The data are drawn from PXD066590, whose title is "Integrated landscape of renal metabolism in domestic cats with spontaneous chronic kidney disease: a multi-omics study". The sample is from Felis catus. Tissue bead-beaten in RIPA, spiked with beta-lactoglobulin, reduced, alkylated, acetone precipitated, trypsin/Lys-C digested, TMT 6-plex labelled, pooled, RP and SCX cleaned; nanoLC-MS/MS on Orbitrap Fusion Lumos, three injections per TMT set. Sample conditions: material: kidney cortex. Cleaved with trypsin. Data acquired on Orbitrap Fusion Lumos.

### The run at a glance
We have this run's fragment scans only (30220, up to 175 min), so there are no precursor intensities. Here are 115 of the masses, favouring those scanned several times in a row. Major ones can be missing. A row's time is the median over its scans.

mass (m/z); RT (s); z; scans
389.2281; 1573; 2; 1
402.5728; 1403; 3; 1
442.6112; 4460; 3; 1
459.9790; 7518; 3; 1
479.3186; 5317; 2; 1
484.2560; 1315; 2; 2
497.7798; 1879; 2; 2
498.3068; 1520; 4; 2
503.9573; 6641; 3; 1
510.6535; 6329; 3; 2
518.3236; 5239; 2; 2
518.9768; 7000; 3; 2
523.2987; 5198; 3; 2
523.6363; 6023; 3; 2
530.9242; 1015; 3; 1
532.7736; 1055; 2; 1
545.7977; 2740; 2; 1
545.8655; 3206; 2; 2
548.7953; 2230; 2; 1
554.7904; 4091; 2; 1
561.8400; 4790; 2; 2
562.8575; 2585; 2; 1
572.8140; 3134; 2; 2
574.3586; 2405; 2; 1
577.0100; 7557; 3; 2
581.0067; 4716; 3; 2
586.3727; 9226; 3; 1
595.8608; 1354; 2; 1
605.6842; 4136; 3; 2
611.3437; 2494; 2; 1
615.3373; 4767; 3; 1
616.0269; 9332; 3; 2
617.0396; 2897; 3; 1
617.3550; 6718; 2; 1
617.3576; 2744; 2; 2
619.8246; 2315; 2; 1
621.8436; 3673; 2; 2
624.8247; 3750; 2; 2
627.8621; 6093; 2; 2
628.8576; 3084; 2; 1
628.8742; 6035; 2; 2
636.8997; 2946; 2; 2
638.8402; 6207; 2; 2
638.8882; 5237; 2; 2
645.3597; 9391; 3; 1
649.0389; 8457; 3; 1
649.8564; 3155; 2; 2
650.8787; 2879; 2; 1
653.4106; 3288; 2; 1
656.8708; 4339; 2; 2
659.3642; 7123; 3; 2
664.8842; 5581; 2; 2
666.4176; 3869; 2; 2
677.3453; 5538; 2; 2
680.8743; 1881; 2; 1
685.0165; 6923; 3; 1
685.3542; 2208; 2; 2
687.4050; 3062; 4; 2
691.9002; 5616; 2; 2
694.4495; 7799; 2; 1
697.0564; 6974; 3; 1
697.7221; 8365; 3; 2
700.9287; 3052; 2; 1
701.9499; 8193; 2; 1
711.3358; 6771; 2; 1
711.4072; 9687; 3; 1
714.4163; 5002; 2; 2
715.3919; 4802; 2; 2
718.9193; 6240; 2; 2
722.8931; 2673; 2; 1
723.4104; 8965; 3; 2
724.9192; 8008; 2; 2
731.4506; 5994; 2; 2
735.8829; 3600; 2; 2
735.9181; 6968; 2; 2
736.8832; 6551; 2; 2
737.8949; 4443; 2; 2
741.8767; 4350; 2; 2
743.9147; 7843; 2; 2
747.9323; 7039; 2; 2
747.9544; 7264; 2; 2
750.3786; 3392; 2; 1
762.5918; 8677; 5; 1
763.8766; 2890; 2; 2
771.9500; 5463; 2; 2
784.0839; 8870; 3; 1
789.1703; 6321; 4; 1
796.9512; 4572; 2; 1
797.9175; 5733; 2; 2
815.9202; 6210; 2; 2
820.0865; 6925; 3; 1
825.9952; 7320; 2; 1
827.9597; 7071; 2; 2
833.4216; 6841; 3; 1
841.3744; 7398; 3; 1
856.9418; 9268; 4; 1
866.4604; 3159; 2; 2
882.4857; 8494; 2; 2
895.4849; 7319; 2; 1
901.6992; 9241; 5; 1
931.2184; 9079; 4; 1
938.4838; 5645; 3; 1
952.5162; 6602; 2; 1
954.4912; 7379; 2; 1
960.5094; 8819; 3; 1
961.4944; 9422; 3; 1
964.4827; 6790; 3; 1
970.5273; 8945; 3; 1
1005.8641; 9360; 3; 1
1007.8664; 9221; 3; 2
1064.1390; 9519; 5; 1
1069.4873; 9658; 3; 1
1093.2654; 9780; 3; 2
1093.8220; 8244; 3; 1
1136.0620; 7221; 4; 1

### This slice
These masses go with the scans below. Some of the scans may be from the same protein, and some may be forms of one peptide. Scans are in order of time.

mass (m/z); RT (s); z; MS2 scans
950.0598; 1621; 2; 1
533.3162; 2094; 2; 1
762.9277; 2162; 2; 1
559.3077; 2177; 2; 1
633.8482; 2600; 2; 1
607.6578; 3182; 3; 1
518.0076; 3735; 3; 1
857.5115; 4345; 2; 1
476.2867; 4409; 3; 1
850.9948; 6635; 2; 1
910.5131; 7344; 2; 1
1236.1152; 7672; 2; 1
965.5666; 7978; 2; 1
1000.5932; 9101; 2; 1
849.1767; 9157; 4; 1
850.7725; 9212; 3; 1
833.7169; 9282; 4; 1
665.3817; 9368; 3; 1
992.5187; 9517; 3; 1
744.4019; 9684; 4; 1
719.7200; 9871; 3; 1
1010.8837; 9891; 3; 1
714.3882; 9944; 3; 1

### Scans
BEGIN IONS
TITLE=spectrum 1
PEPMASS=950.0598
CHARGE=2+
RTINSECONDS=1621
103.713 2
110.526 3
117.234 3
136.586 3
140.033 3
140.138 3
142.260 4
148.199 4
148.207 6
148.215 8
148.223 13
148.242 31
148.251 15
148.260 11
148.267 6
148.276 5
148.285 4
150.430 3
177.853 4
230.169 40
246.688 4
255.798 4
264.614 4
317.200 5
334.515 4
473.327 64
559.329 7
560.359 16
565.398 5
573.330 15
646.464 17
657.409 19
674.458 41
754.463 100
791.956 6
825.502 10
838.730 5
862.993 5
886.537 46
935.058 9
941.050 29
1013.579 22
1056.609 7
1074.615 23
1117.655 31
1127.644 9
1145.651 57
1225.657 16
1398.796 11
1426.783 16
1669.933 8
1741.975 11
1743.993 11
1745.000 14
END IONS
Matched peaks:
ion	m/z
y2 +PK[+229.1629]	473.327
y3 +S	560.359
y4 +P	657.409
y5 +P	754.463
y6 +A	825.502
y8 +TS	1013.579
y10 +PD	1225.657
y11 2+ +K[+229.1629]	791.956
b1 +[+229.1629]-S	317.200
b2 +K[+229.1629]	674.458
b4 +PD	886.537
b6 +TS	1074.615
b7 +A	1145.651
b7 2+	573.330
b10 +PPS	1426.783
b6-H2O	1056.609
b7-H2O	1127.644
a2	646.464
a7	1117.655
a10	1398.796
precursor-H2O 2+	941.050
whole tag	230.169
Ranking:
1. [+229.1629]-SK[+229.1629]PDTSAPPSPK[+229.1629], 0.99
Protein: Calnexin (CANX, A0ABI7ZKC6)

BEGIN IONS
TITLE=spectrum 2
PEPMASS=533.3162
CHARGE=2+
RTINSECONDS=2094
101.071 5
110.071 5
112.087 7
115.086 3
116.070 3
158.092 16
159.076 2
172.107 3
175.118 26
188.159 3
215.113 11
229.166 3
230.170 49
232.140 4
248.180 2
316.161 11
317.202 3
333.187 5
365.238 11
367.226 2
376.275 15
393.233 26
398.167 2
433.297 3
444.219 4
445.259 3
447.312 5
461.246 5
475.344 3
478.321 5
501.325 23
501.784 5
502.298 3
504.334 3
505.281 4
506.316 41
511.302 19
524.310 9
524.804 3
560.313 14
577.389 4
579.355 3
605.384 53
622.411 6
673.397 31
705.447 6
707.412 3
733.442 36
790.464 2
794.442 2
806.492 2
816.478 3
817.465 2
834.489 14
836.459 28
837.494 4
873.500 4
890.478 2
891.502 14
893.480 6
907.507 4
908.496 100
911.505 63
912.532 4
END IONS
Matched peaks:
ion	m/z
y1 +R	175.118
y2 +G	232.140
y3 +T	333.187
y4 +Q	461.246
y5 +V	560.313
y6 +L	673.397
b1 +[+229.1629]-Y	393.233
b2 +L	506.316
b3 +V	605.384
b4 +Q	733.442
b5 +T	834.489
y1-NH3	158.092
y2-NH3	215.113
y3-NH3	316.161
y4-NH3	444.219
b5-H2O	816.478
b5-NH3	817.465
b6-H2O	873.500
a1	365.238
a2	478.321
a3	577.389
a4	705.447
a5	806.492
precursor-H2O 2+	524.310
precursor-NH3 2+	524.804
TG internal	159.076
Q immonium	101.071
R-NH3 immonium	112.087
whole tag	230.170
Ranking:
1. [+229.1629]-YLVQTGR, 0.99
Protein: Iron-responsive element-binding protein 1 (ACO1, A0ABI7X6T6)

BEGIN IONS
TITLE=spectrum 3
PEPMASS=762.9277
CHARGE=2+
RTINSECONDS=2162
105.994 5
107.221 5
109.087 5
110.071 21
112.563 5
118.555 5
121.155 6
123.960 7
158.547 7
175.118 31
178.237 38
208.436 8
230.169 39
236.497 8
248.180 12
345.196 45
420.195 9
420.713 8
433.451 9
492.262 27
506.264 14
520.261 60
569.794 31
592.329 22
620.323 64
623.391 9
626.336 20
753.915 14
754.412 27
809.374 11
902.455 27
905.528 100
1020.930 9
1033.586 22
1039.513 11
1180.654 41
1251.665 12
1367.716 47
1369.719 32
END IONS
Matched peaks:
ion	m/z
y1 +R	175.118
y5	623.391
y8 +PGQ	905.528
y9 +Q	1033.586
y10 +F	1180.654
b1 +[+229.1629]-D	345.196
b2 +F	492.262
b3 +Q	620.323
b6 +PGQ	902.455
b7 +H	1039.513
b7 2+	520.261
b8 2+ +V	569.794
b9 +I	1251.665
b9 2+	626.336
a3	592.329
precursor-H2O 2+	753.915
precursor-NH3 2+	754.412
PGQH internal	420.195
H immonium	110.071
whole tag	230.169
Ranking:
1. [+229.1629]-DFQPGQHVIVR, 0.99
Protein: Vesicle-fusing ATPase (NSF, A0ABI7Y1H0)

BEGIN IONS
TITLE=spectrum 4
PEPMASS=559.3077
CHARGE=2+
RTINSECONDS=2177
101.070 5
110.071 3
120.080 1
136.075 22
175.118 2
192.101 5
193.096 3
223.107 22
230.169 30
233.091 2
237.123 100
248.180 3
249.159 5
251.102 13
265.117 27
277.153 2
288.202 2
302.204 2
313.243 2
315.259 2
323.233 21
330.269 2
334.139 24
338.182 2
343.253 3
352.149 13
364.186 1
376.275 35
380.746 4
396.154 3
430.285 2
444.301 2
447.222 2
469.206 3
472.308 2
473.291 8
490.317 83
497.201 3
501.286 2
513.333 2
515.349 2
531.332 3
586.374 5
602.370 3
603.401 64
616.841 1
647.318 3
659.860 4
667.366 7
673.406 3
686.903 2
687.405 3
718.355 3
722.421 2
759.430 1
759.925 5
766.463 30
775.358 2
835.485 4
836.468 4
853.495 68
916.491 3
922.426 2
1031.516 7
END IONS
Matched peaks:
ion	m/z
y1 +K[+229.1629]	376.275
y2 +N	490.317
y3 +L	603.401
y4 +Y	766.463
y5 +S	853.495
b2 +TY	265.117
b3 +S	352.149
y2-H2O	472.308
y2-NH3	473.291
y3-NH3	586.374
y5-H2O	835.485
y5-NH3	836.468
b3-H2O	334.139
b4-H2O	497.201
a2	237.123
YS-CO internal	223.107
YS-H2O internal	233.091
YL-CO internal	249.159
YS internal	251.102
YL internal	277.153
SYL internal	364.186
Y immonium	136.075
whole tag	230.169
Ranking:
1. TYSYLNK[+229.1629], 0.99
Protein: NPC intracellular cholesterol transporter 2 (NPC2, M3X1L5)

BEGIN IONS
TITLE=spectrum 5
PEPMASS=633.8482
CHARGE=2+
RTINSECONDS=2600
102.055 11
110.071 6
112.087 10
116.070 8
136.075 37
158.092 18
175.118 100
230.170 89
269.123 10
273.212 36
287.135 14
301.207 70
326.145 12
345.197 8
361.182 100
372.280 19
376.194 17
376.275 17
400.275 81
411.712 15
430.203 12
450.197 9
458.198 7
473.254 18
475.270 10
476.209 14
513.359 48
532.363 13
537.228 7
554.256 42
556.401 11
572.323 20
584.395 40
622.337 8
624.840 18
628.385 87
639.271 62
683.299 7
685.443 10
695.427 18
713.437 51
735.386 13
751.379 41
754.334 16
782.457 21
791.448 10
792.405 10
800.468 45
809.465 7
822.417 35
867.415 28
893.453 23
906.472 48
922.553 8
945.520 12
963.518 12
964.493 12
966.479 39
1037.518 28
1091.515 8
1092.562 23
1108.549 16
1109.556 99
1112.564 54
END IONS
Matched peaks:
ion	m/z
y1 +R	175.118
y4 +SYE	554.256
y5 +E	683.299
y6 +A	754.334
y7 +L	867.415
y8 +V	966.479
b1 +[+229.1629]-A	301.207
b2 +V	400.275
b3 +L	513.359
b4 +A	584.395
b5 +E	713.437
b6 +S	800.468
y1-NH3	158.092
y2-NH3	287.135
y3-NH3	450.197
y4-NH3	537.228
b5-H2O	695.427
b6-H2O	782.457
b7-H2O	945.520
a1	273.212
a2	372.280
a4	556.401
a5	685.443
precursor-H2O 2+	624.840
E immonium	102.055
R-NH3 immonium	112.087
Y immonium	136.075
whole tag	230.170
Ranking:
1. [+229.1629]-AVLAESYER, 0.99
Protein: Iron-responsive element-binding protein 1 (ACO1, A0ABI7X6T6)

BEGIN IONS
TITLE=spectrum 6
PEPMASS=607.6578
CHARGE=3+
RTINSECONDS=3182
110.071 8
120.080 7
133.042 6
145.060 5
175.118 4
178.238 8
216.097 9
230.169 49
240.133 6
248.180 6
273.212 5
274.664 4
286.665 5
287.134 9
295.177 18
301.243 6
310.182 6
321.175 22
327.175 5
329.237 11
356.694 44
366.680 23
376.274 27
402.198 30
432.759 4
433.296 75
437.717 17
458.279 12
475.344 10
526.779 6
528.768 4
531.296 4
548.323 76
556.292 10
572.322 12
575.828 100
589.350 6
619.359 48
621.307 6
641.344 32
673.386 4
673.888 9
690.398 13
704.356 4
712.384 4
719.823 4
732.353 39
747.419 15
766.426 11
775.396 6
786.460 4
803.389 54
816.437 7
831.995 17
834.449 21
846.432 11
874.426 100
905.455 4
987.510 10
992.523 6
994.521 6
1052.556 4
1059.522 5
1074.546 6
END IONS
Matched peaks:
ion	m/z
y1 +K[+229.1629]	376.274
y2 +G	433.296
y3 +N[+0.9840]	548.323
y3 2+	274.664
y4 +A	619.359
y4 2+	310.182
y5 +A	690.398
y6 +G	747.419
y7 +S	834.449
b1 +[+229.1629]-V	329.237
b2 +E	458.279
b3 +N	572.322
b4 +C[+57.0215]	732.353
b5 +A	803.389
b6 +A	874.426
b7 +L	987.510
b8 +S	1074.546
y3-NH3	531.296
y7-H2O	816.437
a1	301.243
a4	704.356
a5	775.396
a6	846.432
SG internal	145.060
SGA internal	216.097
SGAA internal	287.134
C(cam) immonium	133.042
whole tag	230.169
Ranking:
1. [+229.1629]-VENC[+57.0215]AALSGAAN[+0.9840]GK[+229.1629], 0.99
Protein: C-type lectin domain family 3 member B (CLEC3B, A0ABI8ARZ4)

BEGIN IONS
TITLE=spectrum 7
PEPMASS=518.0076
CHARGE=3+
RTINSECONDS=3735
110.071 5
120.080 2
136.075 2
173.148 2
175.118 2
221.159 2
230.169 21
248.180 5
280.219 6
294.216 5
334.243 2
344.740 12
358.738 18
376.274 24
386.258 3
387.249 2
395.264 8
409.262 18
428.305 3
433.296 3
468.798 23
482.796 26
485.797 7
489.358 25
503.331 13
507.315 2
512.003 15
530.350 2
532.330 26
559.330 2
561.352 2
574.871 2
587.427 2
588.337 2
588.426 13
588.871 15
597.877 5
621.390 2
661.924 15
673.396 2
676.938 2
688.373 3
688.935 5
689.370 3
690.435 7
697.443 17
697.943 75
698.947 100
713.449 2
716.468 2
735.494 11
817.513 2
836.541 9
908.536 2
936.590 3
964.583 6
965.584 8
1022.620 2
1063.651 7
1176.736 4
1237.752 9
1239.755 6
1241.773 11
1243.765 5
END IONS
Matched peaks:
ion	m/z
y1 +K[+229.1629]	376.274
y2 +L	489.358
y3 +V	588.426
y4 +F	735.494
y5 +T	836.541
y6 +E	965.584
b1 +[+229.1629]-K[+229.1629]	587.427
b1 2+	294.216
b2 +E	716.468
b2 2+	358.738
b3 +T	817.513
b3 2+	409.262
b4 +F	964.583
b4 2+	482.796
b5 +V	1063.651
b5 2+	532.330
b6 +L	1176.736
b6 2+	588.871
a4	936.590
precursor-H2O 3+	512.003
F immonium	120.080
whole tag	230.169
Ranking:
1. [+229.1629]-K[+229.1629]ETFVLK[+229.1629], 0.99
Protein: Rho GDP dissociation inhibitor beta (ARHGDIB, A0ABI7ZW65)

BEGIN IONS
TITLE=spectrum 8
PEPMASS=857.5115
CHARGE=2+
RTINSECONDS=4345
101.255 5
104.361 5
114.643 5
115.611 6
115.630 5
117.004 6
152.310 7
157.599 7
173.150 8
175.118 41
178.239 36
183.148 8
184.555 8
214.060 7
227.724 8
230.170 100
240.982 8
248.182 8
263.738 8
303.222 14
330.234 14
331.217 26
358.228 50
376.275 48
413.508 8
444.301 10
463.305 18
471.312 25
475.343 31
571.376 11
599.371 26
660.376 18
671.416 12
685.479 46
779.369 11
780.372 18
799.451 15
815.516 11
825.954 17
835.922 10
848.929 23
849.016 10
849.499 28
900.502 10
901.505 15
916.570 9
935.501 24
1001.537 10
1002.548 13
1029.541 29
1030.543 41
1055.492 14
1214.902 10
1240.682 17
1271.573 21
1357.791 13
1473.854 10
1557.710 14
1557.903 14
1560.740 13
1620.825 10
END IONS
Matched peaks:
ion	m/z
y1 +K[+229.1629]	376.275
y2 +V	475.343
y4 +PI	685.479
b1 +[+229.1629]-Q	358.228
b2 +L	471.312
b3 +Q	599.371
b5 +AE	799.451
b6 +T	900.502
b7 +E	1029.541
a1	330.234
a3	571.376
whole tag	230.170
Ranking:
1. [+229.1629]-QLQAETEPIVK[+229.1629], 0.99
Protein: Eukaryotic translation initiation factor 3 subunit E (EIF3E, A0ABI7WE55)

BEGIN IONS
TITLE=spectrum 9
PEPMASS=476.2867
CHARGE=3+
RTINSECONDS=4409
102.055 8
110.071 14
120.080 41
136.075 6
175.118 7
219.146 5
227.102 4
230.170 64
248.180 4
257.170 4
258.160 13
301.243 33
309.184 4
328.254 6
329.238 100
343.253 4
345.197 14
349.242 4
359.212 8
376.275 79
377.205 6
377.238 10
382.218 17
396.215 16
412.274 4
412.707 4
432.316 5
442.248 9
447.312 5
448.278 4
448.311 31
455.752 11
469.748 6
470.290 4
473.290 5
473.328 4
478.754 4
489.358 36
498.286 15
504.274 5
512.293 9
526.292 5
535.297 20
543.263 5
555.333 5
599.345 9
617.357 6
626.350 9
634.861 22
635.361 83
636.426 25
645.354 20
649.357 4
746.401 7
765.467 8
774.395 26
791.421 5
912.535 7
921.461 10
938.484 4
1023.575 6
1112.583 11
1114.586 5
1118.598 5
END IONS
Matched peaks:
ion	m/z
y1 +K[+229.1629]	376.275
y2 +L	489.358
y3 +F	636.426
y4 +E	765.467
y5 +F	912.535
b1 +[+229.1629]-E	359.212
b2 2+ +R	258.160
b4 +FE	791.421
b4 2+	396.215
b5 +F	938.484
b5 2+	469.748
b6 2+ +L	526.292
b2-NH3	498.286
b3-NH3	645.354
b4-NH3	774.395
b5-NH3	921.461
E immonium	102.055
F immonium	120.080
whole tag	230.170
Ranking:
1. [+229.1629]-ERFEFLK[+229.1629], 0.99
Protein: Iron-responsive element-binding protein 1 (ACO1, A0ABI7X6T6)

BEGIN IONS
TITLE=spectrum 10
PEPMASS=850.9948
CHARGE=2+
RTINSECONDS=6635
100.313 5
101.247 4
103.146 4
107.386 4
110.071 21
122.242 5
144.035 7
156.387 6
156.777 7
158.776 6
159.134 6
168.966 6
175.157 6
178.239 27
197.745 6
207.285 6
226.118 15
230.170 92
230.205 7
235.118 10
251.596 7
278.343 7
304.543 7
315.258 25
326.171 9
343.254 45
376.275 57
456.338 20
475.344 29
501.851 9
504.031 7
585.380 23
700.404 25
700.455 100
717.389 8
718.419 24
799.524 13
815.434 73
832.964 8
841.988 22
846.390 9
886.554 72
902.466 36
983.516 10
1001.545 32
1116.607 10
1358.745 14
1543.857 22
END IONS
Matched peaks:
ion	m/z
y1 +K[+229.1629]	376.275
y2 +V	475.344
y4 +PQ	700.455
y5 +V	799.524
y6 +S	886.554
y8 +DN[+0.9840]	1116.607
y10 +LE	1358.745
b1 +[+229.1629]-I	343.254
b2 +L	456.338
b3 +E	585.380
b4 +D	700.404
b5 +N[+0.9840]	815.434
b6 +S	902.466
b7-H2O	983.516
a1	315.258
precursor-H2O 2+	841.988
PQ internal	226.118
whole tag	230.170
Ranking:
1. [+229.1629]-ILEDN[+0.9840]SVPQVK[+229.1629], 0.99
Protein: Pyruvate dehydrogenase E1 component subunit beta (PDHB, A0ABI7YSZ8)

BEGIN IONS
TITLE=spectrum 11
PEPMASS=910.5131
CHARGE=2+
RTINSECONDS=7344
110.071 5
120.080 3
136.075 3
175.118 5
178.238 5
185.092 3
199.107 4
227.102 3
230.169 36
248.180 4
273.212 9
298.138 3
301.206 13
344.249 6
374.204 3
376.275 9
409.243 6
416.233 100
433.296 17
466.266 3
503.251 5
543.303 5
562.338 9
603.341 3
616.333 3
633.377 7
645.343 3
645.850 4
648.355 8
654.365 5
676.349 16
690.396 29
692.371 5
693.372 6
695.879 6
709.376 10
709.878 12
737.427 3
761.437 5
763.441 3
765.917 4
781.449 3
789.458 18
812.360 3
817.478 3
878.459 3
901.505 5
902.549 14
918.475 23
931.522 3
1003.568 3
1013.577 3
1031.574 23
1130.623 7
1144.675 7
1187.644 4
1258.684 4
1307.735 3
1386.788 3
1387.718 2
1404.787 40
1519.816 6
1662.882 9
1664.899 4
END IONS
Matched peaks:
ion	m/z
y1 +K[+229.1629]	376.275
y2 +G	433.296
y3 +E	562.338
y4 +A	633.377
y5 +G	690.396
y6 +V	789.458
y7 +I	902.549
y9 +IE	1144.675
y10 +Y	1307.735
y11 +P	1404.787
y12 +D	1519.816
b1 +[+229.1629]-A	301.206
b2 +D	416.233
b4 +PY	676.349
b6 +IE	918.475
b8 +IV	1130.623
b9 +G	1187.644
b10 +A	1258.684
b11 +E	1387.718
y8-H2O	1013.577
y11-H2O	1386.788
a1	273.212
a4	648.355
precursor-H2O 2+	901.505
PYI internal	374.204
PYIE internal	503.251
PYIEI internal	616.333
Y immonium	136.075
whole tag	230.169
Ranking:
1. [+229.1629]-ADPYIEIVGAEGK[+229.1629], 0.99
Protein: Deoxynucleoside triphosphate triphosphohydrolase SAMHD1 (SAMHD1, M3WHZ0)

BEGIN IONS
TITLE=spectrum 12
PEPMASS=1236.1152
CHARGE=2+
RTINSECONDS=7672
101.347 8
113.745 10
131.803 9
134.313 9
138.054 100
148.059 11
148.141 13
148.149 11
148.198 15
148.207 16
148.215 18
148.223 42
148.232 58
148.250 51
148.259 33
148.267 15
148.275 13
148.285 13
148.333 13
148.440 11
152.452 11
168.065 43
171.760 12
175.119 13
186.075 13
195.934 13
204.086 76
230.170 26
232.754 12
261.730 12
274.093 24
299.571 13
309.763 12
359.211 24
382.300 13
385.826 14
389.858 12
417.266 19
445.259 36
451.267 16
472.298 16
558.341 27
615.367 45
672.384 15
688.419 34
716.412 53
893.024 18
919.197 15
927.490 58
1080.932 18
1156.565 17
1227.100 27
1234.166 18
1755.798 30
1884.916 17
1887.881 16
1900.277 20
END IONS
Matched peaks:
ion	m/z
y1 +R	175.119
y3 +YL	451.267
y7	927.490
y9 +ND	1156.565
y15	1755.798
b3 +[+229.1629]-GGT	445.259
b4 +L	558.341
b5 +G	615.367
b6 +T	716.412
a3	417.266
a6	688.419
precursor-H2O 2+	1227.100
whole tag	230.170
Ranking:
1. [+229.1629]-GGTLGTPQTGSENDALYEYLR, 0.90
Protein: C-type lectin domain family 3 member B (CLEC3B, A0ABI8ARZ4)

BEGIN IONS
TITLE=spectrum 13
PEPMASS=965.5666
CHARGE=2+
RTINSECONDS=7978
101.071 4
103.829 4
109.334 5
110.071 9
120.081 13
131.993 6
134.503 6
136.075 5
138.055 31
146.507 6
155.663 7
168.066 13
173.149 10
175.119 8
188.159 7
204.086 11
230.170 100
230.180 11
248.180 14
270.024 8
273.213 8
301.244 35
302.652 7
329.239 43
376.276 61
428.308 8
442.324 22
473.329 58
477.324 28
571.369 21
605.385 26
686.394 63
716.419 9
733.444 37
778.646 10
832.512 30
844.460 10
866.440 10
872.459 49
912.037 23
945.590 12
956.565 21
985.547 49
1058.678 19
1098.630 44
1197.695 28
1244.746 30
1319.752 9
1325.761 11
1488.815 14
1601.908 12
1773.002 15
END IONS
Matched peaks:
ion	m/z
y1 +K[+229.1629]	376.276
y2 +T	477.324
y3 +Q	605.385
y4 +Q	733.444
y5 +V	832.512
y6 +L	945.590
y7 +L	1058.678
y9 +GE	1244.746
y11 +ED	1488.815
y12 +L	1601.908
b1 +[+229.1629]-V	329.239
b2 +L	442.324
b3 +E	571.369
b4 +D	686.394
b6 +GE	872.459
b7 +L	985.547
b8 +L	1098.630
b9 +V	1197.695
b10 +Q	1325.761
y4-NH3	716.419
a1	301.244
a6	844.460
precursor-H2O 2+	956.565
Q immonium	101.071
whole tag	230.170
Ranking:
1. [+229.1629]-VLEDGELLVQQTK[+229.1629], 0.99
Protein: Vesicle-fusing ATPase (NSF, A0ABI7Y1H0)

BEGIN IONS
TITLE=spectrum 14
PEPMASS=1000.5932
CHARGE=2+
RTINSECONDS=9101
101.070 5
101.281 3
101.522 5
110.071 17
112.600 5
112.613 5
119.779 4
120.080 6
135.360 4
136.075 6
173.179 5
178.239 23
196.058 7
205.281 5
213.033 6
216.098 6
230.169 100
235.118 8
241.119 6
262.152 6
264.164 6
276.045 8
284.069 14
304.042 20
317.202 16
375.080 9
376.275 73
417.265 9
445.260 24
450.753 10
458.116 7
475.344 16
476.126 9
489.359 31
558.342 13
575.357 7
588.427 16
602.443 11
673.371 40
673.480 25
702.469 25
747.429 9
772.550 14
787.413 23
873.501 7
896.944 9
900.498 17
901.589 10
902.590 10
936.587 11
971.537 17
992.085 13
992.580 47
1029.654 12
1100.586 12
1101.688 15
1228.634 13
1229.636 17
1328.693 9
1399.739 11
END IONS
Matched peaks:
ion	m/z
y1 +K[+229.1629]	376.275
y2 +L	489.359
y3 +L	602.443
y4 +A	673.480
y5 +V	772.550
y6 +E	901.589
y7 +Q	1029.654
b1 +[+229.1629]-S	317.202
b2 +Q	445.260
b3 +L	558.342
b4 +D	673.371
b5 +N	787.413
b6 +L	900.498
b7 +A	971.537
b9 +QE	1228.634
a2	417.265
precursor-NH3 2+	992.085
Q immonium	101.070
whole tag	230.169
y6 13C	902.590
b9 13C	1229.636
Ranking:
1. [+229.1629]-SQLDNLAQEVALLK[+229.1629], 0.99
Protein: C-type lectin domain family 3 member B (CLEC3B, A0ABI8ARZ4)

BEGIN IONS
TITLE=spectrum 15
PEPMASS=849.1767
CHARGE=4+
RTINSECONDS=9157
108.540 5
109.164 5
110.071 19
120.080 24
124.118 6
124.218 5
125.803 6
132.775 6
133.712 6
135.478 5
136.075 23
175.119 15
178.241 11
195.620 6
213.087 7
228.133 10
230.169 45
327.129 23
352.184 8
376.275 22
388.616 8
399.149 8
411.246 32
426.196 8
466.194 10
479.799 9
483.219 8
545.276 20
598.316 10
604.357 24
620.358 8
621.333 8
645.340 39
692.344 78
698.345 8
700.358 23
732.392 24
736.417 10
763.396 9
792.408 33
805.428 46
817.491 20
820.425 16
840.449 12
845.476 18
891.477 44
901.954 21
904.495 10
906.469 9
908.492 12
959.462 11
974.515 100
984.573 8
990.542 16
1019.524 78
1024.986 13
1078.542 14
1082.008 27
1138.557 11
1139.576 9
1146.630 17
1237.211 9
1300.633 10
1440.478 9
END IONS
Matched peaks:
ion	m/z
y1 +R	175.119
y3 +HV	411.246
y6 +PID	736.417
y8 2+ +K[+229.1629]N	604.357
y12 2+	820.425
y13 2+ +Y	901.954
y14 2+ +D	959.462
y15 2+ +M	1024.986
y16 2+ +N	1082.008
y17 2+ +I	1138.557
b3 +[+229.1629]-AED	545.276
b4 +F	692.344
b5 +I	805.428
b6 +V	904.495
b7 +D	1019.524
IN internal	228.133
H immonium	110.071
F immonium	120.080
Y immonium	136.075
whole tag	230.169
Ranking:
1. [+229.1629]-AEDFIVDVINMDYGMEDK[+229.1629]NPIDHVR, 0.99
Protein: Deoxynucleoside triphosphate triphosphohydrolase SAMHD1 (SAMHD1, M3WHZ0)

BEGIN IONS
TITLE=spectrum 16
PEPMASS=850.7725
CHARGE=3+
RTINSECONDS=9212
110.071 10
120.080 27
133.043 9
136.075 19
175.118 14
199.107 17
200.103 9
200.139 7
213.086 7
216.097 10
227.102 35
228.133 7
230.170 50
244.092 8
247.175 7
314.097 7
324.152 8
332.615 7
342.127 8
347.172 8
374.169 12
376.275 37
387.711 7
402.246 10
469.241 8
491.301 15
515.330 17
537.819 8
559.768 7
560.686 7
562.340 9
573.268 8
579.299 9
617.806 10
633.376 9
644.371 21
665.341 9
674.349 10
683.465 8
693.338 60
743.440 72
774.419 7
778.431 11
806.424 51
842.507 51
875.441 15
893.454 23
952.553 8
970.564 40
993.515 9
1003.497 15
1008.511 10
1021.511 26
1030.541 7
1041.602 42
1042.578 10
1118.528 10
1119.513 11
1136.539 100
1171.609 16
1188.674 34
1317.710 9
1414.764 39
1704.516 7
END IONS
Matched peaks:
ion	m/z
y1 +R	175.118
y3 +NL	402.246
y4 +L	515.330
y5 +E	644.371
y6 +V	743.440
y7 +V	842.507
y8 +Q	970.564
y9 +A	1041.602
y10 +F	1188.674
y11 +E	1317.710
y12 +P	1414.764
b3 +[+229.1629]-DFS	579.299
b4 +N	693.338
b5 +L	806.424
b6 +S	893.454
b7 +Q	1021.511
b8 +D	1136.539
y8-H2O	952.553
b6-H2O	875.441
b7-H2O	1003.497
b8-H2O	1118.528
b8-NH3	1119.513
a4	665.341
a5	778.431
a7	993.515
PE-CO internal	199.107
AQ internal	200.103
NL-CO internal	200.139
DP internal	213.086
SQ internal	216.097
PE internal	227.102
NL internal	228.133
QD internal	244.092
DPE internal	342.127
FAQ internal	347.172
PEF internal	374.169
PEFAQ internal	573.268
F immonium	120.080
whole tag	230.170
Ranking:
1. [+229.1629]-DFSNLSQDPEFAQVVELNLR, 0.99
Protein: Iron-responsive element-binding protein 1 (ACO1, A0ABI7X6T6)

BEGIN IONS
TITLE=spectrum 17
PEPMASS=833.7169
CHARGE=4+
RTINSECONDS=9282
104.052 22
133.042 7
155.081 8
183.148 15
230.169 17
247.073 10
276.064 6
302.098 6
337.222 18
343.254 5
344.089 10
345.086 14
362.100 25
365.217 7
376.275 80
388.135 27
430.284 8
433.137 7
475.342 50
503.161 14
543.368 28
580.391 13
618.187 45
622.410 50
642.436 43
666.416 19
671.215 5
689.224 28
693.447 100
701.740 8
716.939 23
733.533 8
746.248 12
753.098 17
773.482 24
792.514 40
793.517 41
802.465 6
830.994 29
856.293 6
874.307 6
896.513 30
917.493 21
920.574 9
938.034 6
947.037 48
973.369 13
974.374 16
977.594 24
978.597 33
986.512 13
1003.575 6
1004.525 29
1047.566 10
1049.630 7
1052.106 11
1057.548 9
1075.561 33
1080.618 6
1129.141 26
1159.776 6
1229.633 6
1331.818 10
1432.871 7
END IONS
Matched peaks:
ion	m/z
y1 +K[+229.1629]	376.275
y2 +K[+229.1629]	733.533
y6	1159.776
y6 2+	580.391
y8 +GD	1331.818
y8 2+	666.416
y9 +T	1432.871
y9 2+	716.939
y10 2+ +L	773.482
y11 2+ +D	830.994
y12 2+ +M	896.513
y13 2+ +T	947.037
y14 2+ +I	1003.575
y15 2+ +P	1052.106
y15 3+	701.740
y16 2+ +G	1080.618
y17 2+ +P	1129.141
y17 3+	753.098
b1 +[+229.1629]-L	343.254
b2 +S	430.284
b3 +L	543.368
b4 +V	642.436
b5 +C[+57.0215]	802.465
b6 +D	917.493
b7 +S	1004.525
b8 +A	1075.561
b10 +PG	1229.633
y13-H2O 2+	938.034
b7-H2O	986.512
b8-H2O	1057.548
a8	1047.566
PG internal	155.081
MD internal	247.073
C[+57.0215]D internal	276.064
PGPI internal	365.217
M immonium	104.052
C(cam) immonium	133.042
whole tag	230.169
Ranking:
1. [+229.1629]-LSLVC[+57.0215]DSAPGPITMDLTGDLEALK[+229.1629]K[+229.1629], 0.99
Protein: Rho GDP dissociation inhibitor beta (ARHGDIB, A0ABI7ZW65)

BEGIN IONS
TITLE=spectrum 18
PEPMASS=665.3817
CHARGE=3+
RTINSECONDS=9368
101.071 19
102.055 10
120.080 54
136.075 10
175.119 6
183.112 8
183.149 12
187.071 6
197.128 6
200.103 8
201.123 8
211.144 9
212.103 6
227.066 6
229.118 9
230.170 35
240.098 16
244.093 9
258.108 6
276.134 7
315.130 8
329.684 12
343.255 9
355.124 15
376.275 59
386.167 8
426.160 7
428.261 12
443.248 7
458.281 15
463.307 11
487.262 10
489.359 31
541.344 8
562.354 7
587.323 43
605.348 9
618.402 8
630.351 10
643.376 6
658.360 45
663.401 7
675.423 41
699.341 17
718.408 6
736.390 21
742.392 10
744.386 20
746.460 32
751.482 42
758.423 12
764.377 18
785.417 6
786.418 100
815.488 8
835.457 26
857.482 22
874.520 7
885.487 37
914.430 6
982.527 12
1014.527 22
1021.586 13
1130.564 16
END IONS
Matched peaks:
ion	m/z
y1 +R	175.119
y4 +PVG	428.261
y5 +L	541.344
y7 +PI	751.482
b5	744.386
b9	1130.564
whole tag	230.170
Ranking:
1. [+229.1629]-WVDGGLTN[+0.9840]GLPILPVGR, 0.85
Protein: PNPLA domain-containing protein (PNPLA4, A0ABI7VWQ3)

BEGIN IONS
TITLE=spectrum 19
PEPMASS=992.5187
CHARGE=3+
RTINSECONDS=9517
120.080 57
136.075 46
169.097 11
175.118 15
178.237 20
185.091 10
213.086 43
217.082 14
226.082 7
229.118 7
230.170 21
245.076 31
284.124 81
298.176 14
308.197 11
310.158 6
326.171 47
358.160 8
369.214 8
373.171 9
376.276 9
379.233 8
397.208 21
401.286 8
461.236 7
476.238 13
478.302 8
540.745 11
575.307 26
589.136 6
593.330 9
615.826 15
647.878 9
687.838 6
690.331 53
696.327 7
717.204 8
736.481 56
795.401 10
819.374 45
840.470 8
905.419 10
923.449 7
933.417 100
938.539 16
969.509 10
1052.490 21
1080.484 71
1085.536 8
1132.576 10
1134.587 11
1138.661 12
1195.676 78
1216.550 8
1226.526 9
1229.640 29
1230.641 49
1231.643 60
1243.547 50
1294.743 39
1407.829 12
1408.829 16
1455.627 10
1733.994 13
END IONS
Matched peaks:
ion	m/z
y1 +R	175.118
y3 +LL	401.286
y6 +HVV	736.481
y8 +SD	938.539
y10 +SL	1138.661
y11 +G	1195.676
y12 +V	1294.743
y12 2+	647.878
y13 +L	1407.829
b2 +[+229.1629]-MD	476.238
b3 +V	575.307
b4 +D	690.331
b5 +E	819.374
b6 +N	933.417
b7 +F	1080.484
b8 +Y	1243.547
b10 +PD	1455.627
b8-NH3	1226.526
a6	905.419
a7	1052.490
PD-CO internal	185.091
PD internal	213.086
DE-CO internal	217.082
DL internal	229.118
DE internal	245.076
PDL internal	326.171
F immonium	120.080
Y immonium	136.075
whole tag	230.170
y13 13C	1408.829
Ranking:
1. [+229.1629]-MDVDENFYPDLLVGSLSDHVVLLR, 0.99
Protein: Integrin subunit alpha 3 (ITGA3, A0ABI7Z194)

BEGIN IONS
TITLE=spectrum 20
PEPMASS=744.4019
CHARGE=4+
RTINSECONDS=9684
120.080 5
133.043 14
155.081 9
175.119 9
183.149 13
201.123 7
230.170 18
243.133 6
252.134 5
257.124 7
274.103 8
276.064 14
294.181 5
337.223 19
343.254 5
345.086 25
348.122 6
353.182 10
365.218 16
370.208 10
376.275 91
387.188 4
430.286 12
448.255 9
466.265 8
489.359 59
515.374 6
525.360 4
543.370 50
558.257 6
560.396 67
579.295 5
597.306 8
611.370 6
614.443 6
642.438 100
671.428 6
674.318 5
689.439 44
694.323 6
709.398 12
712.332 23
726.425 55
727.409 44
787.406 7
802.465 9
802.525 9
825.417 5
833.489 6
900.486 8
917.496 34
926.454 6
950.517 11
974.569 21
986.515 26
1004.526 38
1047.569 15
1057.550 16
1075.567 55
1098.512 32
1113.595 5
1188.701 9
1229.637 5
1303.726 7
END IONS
Against scan 17, the neutral mass is about 357.26 Da lighter. The peaks in common include that scan's b3, b4, b5, b6, b7, b8, b10 and y1. Moved by the same mass, divided by the ion's charge: scan 17's y6 to 802.525 (y5 here), y8 to 974.569 (y7 here), y17 2+ to 950.517 (y16 2+ here).
Matched peaks:
ion	m/z
y1 +K[+229.1629]	376.275
y2 +L	489.359
y3 +A	560.396
y4 +E	689.439
y5 +L	802.525
y7 +GD	974.569
y9 +LT	1188.701
y10 +D	1303.726
y16 2+	950.517
b1 +[+229.1629]-L	343.254
b2 +S	430.286
b3 +L	543.370
b4 +V	642.438
b5 +C[+57.0215]	802.465
b6 +D	917.496
b7 +S	1004.526
b8 +A	1075.567
b10 +PG	1229.637
y4-H2O	671.428
b3-H2O	525.360
b7-H2O	986.515
b8-H2O	1057.550
a3	515.374
a4	614.443
a8	1047.569
PG internal	155.081
SL internal	201.123
LE internal	243.133
PGP internal	252.134
DSA internal	274.103
C[+57.0215]D internal	276.064
TMD internal	348.122
PGPI internal	365.218
DLTG internal	387.188
PGPIT internal	466.265
PITMD internal	558.257
PGPITM internal	597.306
C(cam) immonium	133.043
whole tag	230.170
Ranking:
1. [+229.1629]-LSLVC[+57.0215]DSAPGPITMDLTGDLEALK[+229.1629], 0.99
Protein: Rho GDP dissociation inhibitor beta (ARHGDIB, A0ABI7ZW65)

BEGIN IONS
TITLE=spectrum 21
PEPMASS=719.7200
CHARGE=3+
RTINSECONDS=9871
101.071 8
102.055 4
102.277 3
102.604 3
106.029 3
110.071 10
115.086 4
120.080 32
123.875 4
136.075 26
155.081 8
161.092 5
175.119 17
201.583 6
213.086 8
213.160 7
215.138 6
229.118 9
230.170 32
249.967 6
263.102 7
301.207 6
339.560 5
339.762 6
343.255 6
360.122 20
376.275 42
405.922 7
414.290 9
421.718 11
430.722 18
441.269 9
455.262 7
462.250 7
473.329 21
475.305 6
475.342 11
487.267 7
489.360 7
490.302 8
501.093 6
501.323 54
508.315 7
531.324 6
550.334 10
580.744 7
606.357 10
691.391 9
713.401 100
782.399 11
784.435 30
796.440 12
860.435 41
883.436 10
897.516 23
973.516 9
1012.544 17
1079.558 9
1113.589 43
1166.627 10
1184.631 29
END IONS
Matched peaks:
ion	m/z
y1 +R	175.119
y4 +YLV	550.334
y6 +AY	784.435
y7 +L	897.516
y8 +D	1012.544
y9 +T	1113.589
y10 +A	1184.631
b1 +[+229.1629]-A	301.207
b2 +L	414.290
b3 +S	501.323
b5 +PD	713.401
b6 +M[+15.9949]	860.435
b7 +L	973.516
y10-H2O	1166.627
b6-CH4SO	796.440
a3	473.329
PD internal	213.086
LV internal	213.160
DL internal	229.118
PDM[+15.9949] internal	360.122
Y immonium	136.075
whole tag	230.170
Ranking:
1. [+229.1629]-ALSPDM[+15.9949]LATDLAYYLVR, 0.99
Protein: Argininosuccinate lyase (ASL, A0ABI7XTX6)

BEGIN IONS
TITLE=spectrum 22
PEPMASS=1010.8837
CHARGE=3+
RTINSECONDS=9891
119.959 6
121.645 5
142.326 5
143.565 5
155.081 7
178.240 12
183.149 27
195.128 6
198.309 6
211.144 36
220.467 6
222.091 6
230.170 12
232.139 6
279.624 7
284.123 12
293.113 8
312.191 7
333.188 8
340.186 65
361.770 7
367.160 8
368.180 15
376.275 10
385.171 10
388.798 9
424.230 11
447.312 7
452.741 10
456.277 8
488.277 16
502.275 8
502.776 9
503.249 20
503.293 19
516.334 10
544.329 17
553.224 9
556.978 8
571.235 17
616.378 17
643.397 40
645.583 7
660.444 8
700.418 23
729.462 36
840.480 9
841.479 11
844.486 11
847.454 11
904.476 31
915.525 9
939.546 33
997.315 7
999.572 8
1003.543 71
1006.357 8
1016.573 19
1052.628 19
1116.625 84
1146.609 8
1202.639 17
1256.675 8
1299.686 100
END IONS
Matched peaks:
ion	m/z
y2 +GR	232.139
y3 +T	333.188
y5 +GL	503.293
y6 +L	616.378
y7 +I	729.462
y8 +D	844.486
y9 +A	915.525
y10 +T	1016.573
y12 +GE	1202.639
y13 +P	1299.686
b3 +[+229.1629]-SNL	544.329
b4 +V	643.397
b5 +G	700.418
b6 +M[+15.9949]	847.454
b7 +G	904.476
b8 +V	1003.543
b9 +I	1116.625
b7-CH4SO	840.480
b8-CH4SO	939.546
b9-CH4SO	1052.628
a3	516.334
PG internal	155.081
IP-CO internal	183.149
IP internal	211.144
PGE internal	284.123
EY internal	293.113
PLE internal	340.186
PGET internal	385.171
PLEY internal	503.249
PGETAD internal	571.235
whole tag	230.170
Ranking:
1. [+229.1629]-SNLVGM[+15.9949]GVIPLEYLPGETADILGLTGR, 0.99
Protein: Iron-responsive element-binding protein 1 (ACO1, A0ABI7X6T6)

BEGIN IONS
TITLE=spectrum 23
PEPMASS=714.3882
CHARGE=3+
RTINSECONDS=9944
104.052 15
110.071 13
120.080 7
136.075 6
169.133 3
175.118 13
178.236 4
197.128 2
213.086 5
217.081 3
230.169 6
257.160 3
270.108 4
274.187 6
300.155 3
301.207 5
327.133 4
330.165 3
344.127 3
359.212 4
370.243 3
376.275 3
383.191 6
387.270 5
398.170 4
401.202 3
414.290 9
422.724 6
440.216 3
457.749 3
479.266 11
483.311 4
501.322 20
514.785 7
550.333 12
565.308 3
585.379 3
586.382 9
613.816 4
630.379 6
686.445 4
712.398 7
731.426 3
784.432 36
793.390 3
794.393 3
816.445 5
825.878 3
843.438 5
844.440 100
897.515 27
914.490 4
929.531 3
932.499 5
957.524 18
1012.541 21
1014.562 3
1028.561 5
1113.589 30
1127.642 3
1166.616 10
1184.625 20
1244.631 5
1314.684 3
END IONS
Relative to scan 21, the neutral mass is about 16.00 Da lighter. The peaks in common include scan 21's b3, y1, y4, y6, y7, y8, y9 and y10. Shifted by that mass: that scan's b6 to 844.440, b7 to 957.524.
Matched peaks:
ion	m/z
y1 +R	175.118
y2 +V	274.187
y3 +L	387.270
y4 +Y	550.333
y6 +AY	784.432
y7 +L	897.515
y8 +D	1012.541
y9 +T	1113.589
y10 +A	1184.625
b1 +[+229.1629]-A	301.207
b2 +L	414.290
b3 +S	501.322
b6 +PDM	844.440
b7 +L	957.524
b8 +A	1028.561
b10 +TD	1244.631
y2-NH3	257.160
y3-NH3	370.243
y10-H2O	1166.616
b3-H2O	483.311
a6	816.445
a7	929.531
PD internal	213.086
TD internal	217.081
DLA internal	300.155
YY internal	327.133
TDL internal	330.165
PDM internal	344.127
AYY internal	398.170
LATD internal	401.202
YYL internal	440.216
M immonium	104.052
Y immonium	136.075
whole tag	230.169
Ranking:
1. [+229.1629]-ALSPDMLATDLAYYLVR, 0.99
Protein: Argininosuccinate lyase (ASL, A0ABI7XTX6)

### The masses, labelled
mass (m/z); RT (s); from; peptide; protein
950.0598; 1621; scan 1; [+229.1629]-SK[+229.1629]PDTSAPPSPK[+229.1629]; CANX
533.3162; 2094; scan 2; [+229.1629]-YLVQTGR; ACO1
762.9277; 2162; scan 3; [+229.1629]-DFQPGQHVIVR; NSF
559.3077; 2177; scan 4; TYSYLNK[+229.1629]; NPC2
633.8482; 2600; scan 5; [+229.1629]-AVLAESYER; ACO1
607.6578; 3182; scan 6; [+229.1629]-VENC[+57.0215]AALSGAAN[+0.9840]GK[+229.1629]; CLEC3B
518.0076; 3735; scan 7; [+229.1629]-K[+229.1629]ETFVLK[+229.1629]; ARHGDIB
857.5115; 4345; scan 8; [+229.1629]-QLQAETEPIVK[+229.1629]; EIF3E
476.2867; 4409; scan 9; [+229.1629]-ERFEFLK[+229.1629]; ACO1
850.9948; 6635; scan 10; [+229.1629]-ILEDN[+0.9840]SVPQVK[+229.1629]; PDHB
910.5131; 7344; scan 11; [+229.1629]-ADPYIEIVGAEGK[+229.1629]; SAMHD1
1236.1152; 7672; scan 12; [+229.1629]-GGTLGTPQTGSENDALYEYLR; CLEC3B
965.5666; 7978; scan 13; [+229.1629]-VLEDGELLVQQTK[+229.1629]; NSF
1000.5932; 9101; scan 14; [+229.1629]-SQLDNLAQEVALLK[+229.1629]; CLEC3B
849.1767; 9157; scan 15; [+229.1629]-AEDFIVDVINMDYGMEDK[+229.1629]NPIDHVR; SAMHD1
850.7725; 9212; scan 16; [+229.1629]-DFSNLSQDPEFAQVVELNLR; ACO1
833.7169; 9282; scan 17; [+229.1629]-LSLVC[+57.0215]DSAPGPITMDLTGDLEALK[+229.1629]K[+229.1629]; ARHGDIB
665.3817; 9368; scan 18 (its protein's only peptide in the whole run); [+229.1629]-WVDGGLTN[+0.9840]GLPILPVGR; PNPLA4 (rests on one peptide)
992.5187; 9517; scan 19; [+229.1629]-MDVDENFYPDLLVGSLSDHVVLLR; ITGA3
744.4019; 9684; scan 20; [+229.1629]-LSLVC[+57.0215]DSAPGPITMDLTGDLEALK[+229.1629]; ARHGDIB
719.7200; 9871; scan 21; [+229.1629]-ALSPDM[+15.9949]LATDLAYYLVR; ASL
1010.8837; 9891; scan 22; [+229.1629]-SNLVGM[+15.9949]GVIPLEYLPGETADILGLTGR; ACO1
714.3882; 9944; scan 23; [+229.1629]-ALSPDMLATDLAYYLVR; ASL

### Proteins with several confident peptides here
- Scans 2, 5, 9, 16 and 22: 5 peptides of Iron-responsive element-binding protein 1 (ACO1, A0ABI7X6T6). These scans cover residues 152-158, 319-325, 345-364, 827-835 and 839-865 of its 922 residues.
- Scans 3 and 13: 2 peptides of Vesicle-fusing ATPase (NSF, A0ABI7Y1H0). These scans cover residues 130-140 and 619-631 of its 873 residues.
- Scans 6, 12 and 14: 3 peptides of C-type lectin domain family 3 member B (CLEC3B, A0ABI8ARZ4). These scans cover residues 86-99, 139-159 and 207-220 of its 239 residues.
- Scans 7, 17 and 20: 3 peptides of Rho GDP dissociation inhibitor beta (ARHGDIB, A0ABI7ZW65). These scans cover residues 110-140 of its 239 residues.
- Scans 11 and 15: 2 peptides of Deoxynucleoside triphosphate triphosphohydrolase SAMHD1 (SAMHD1, M3WHZ0). These scans cover residues 393-405 and 496-520 of its 627 residues.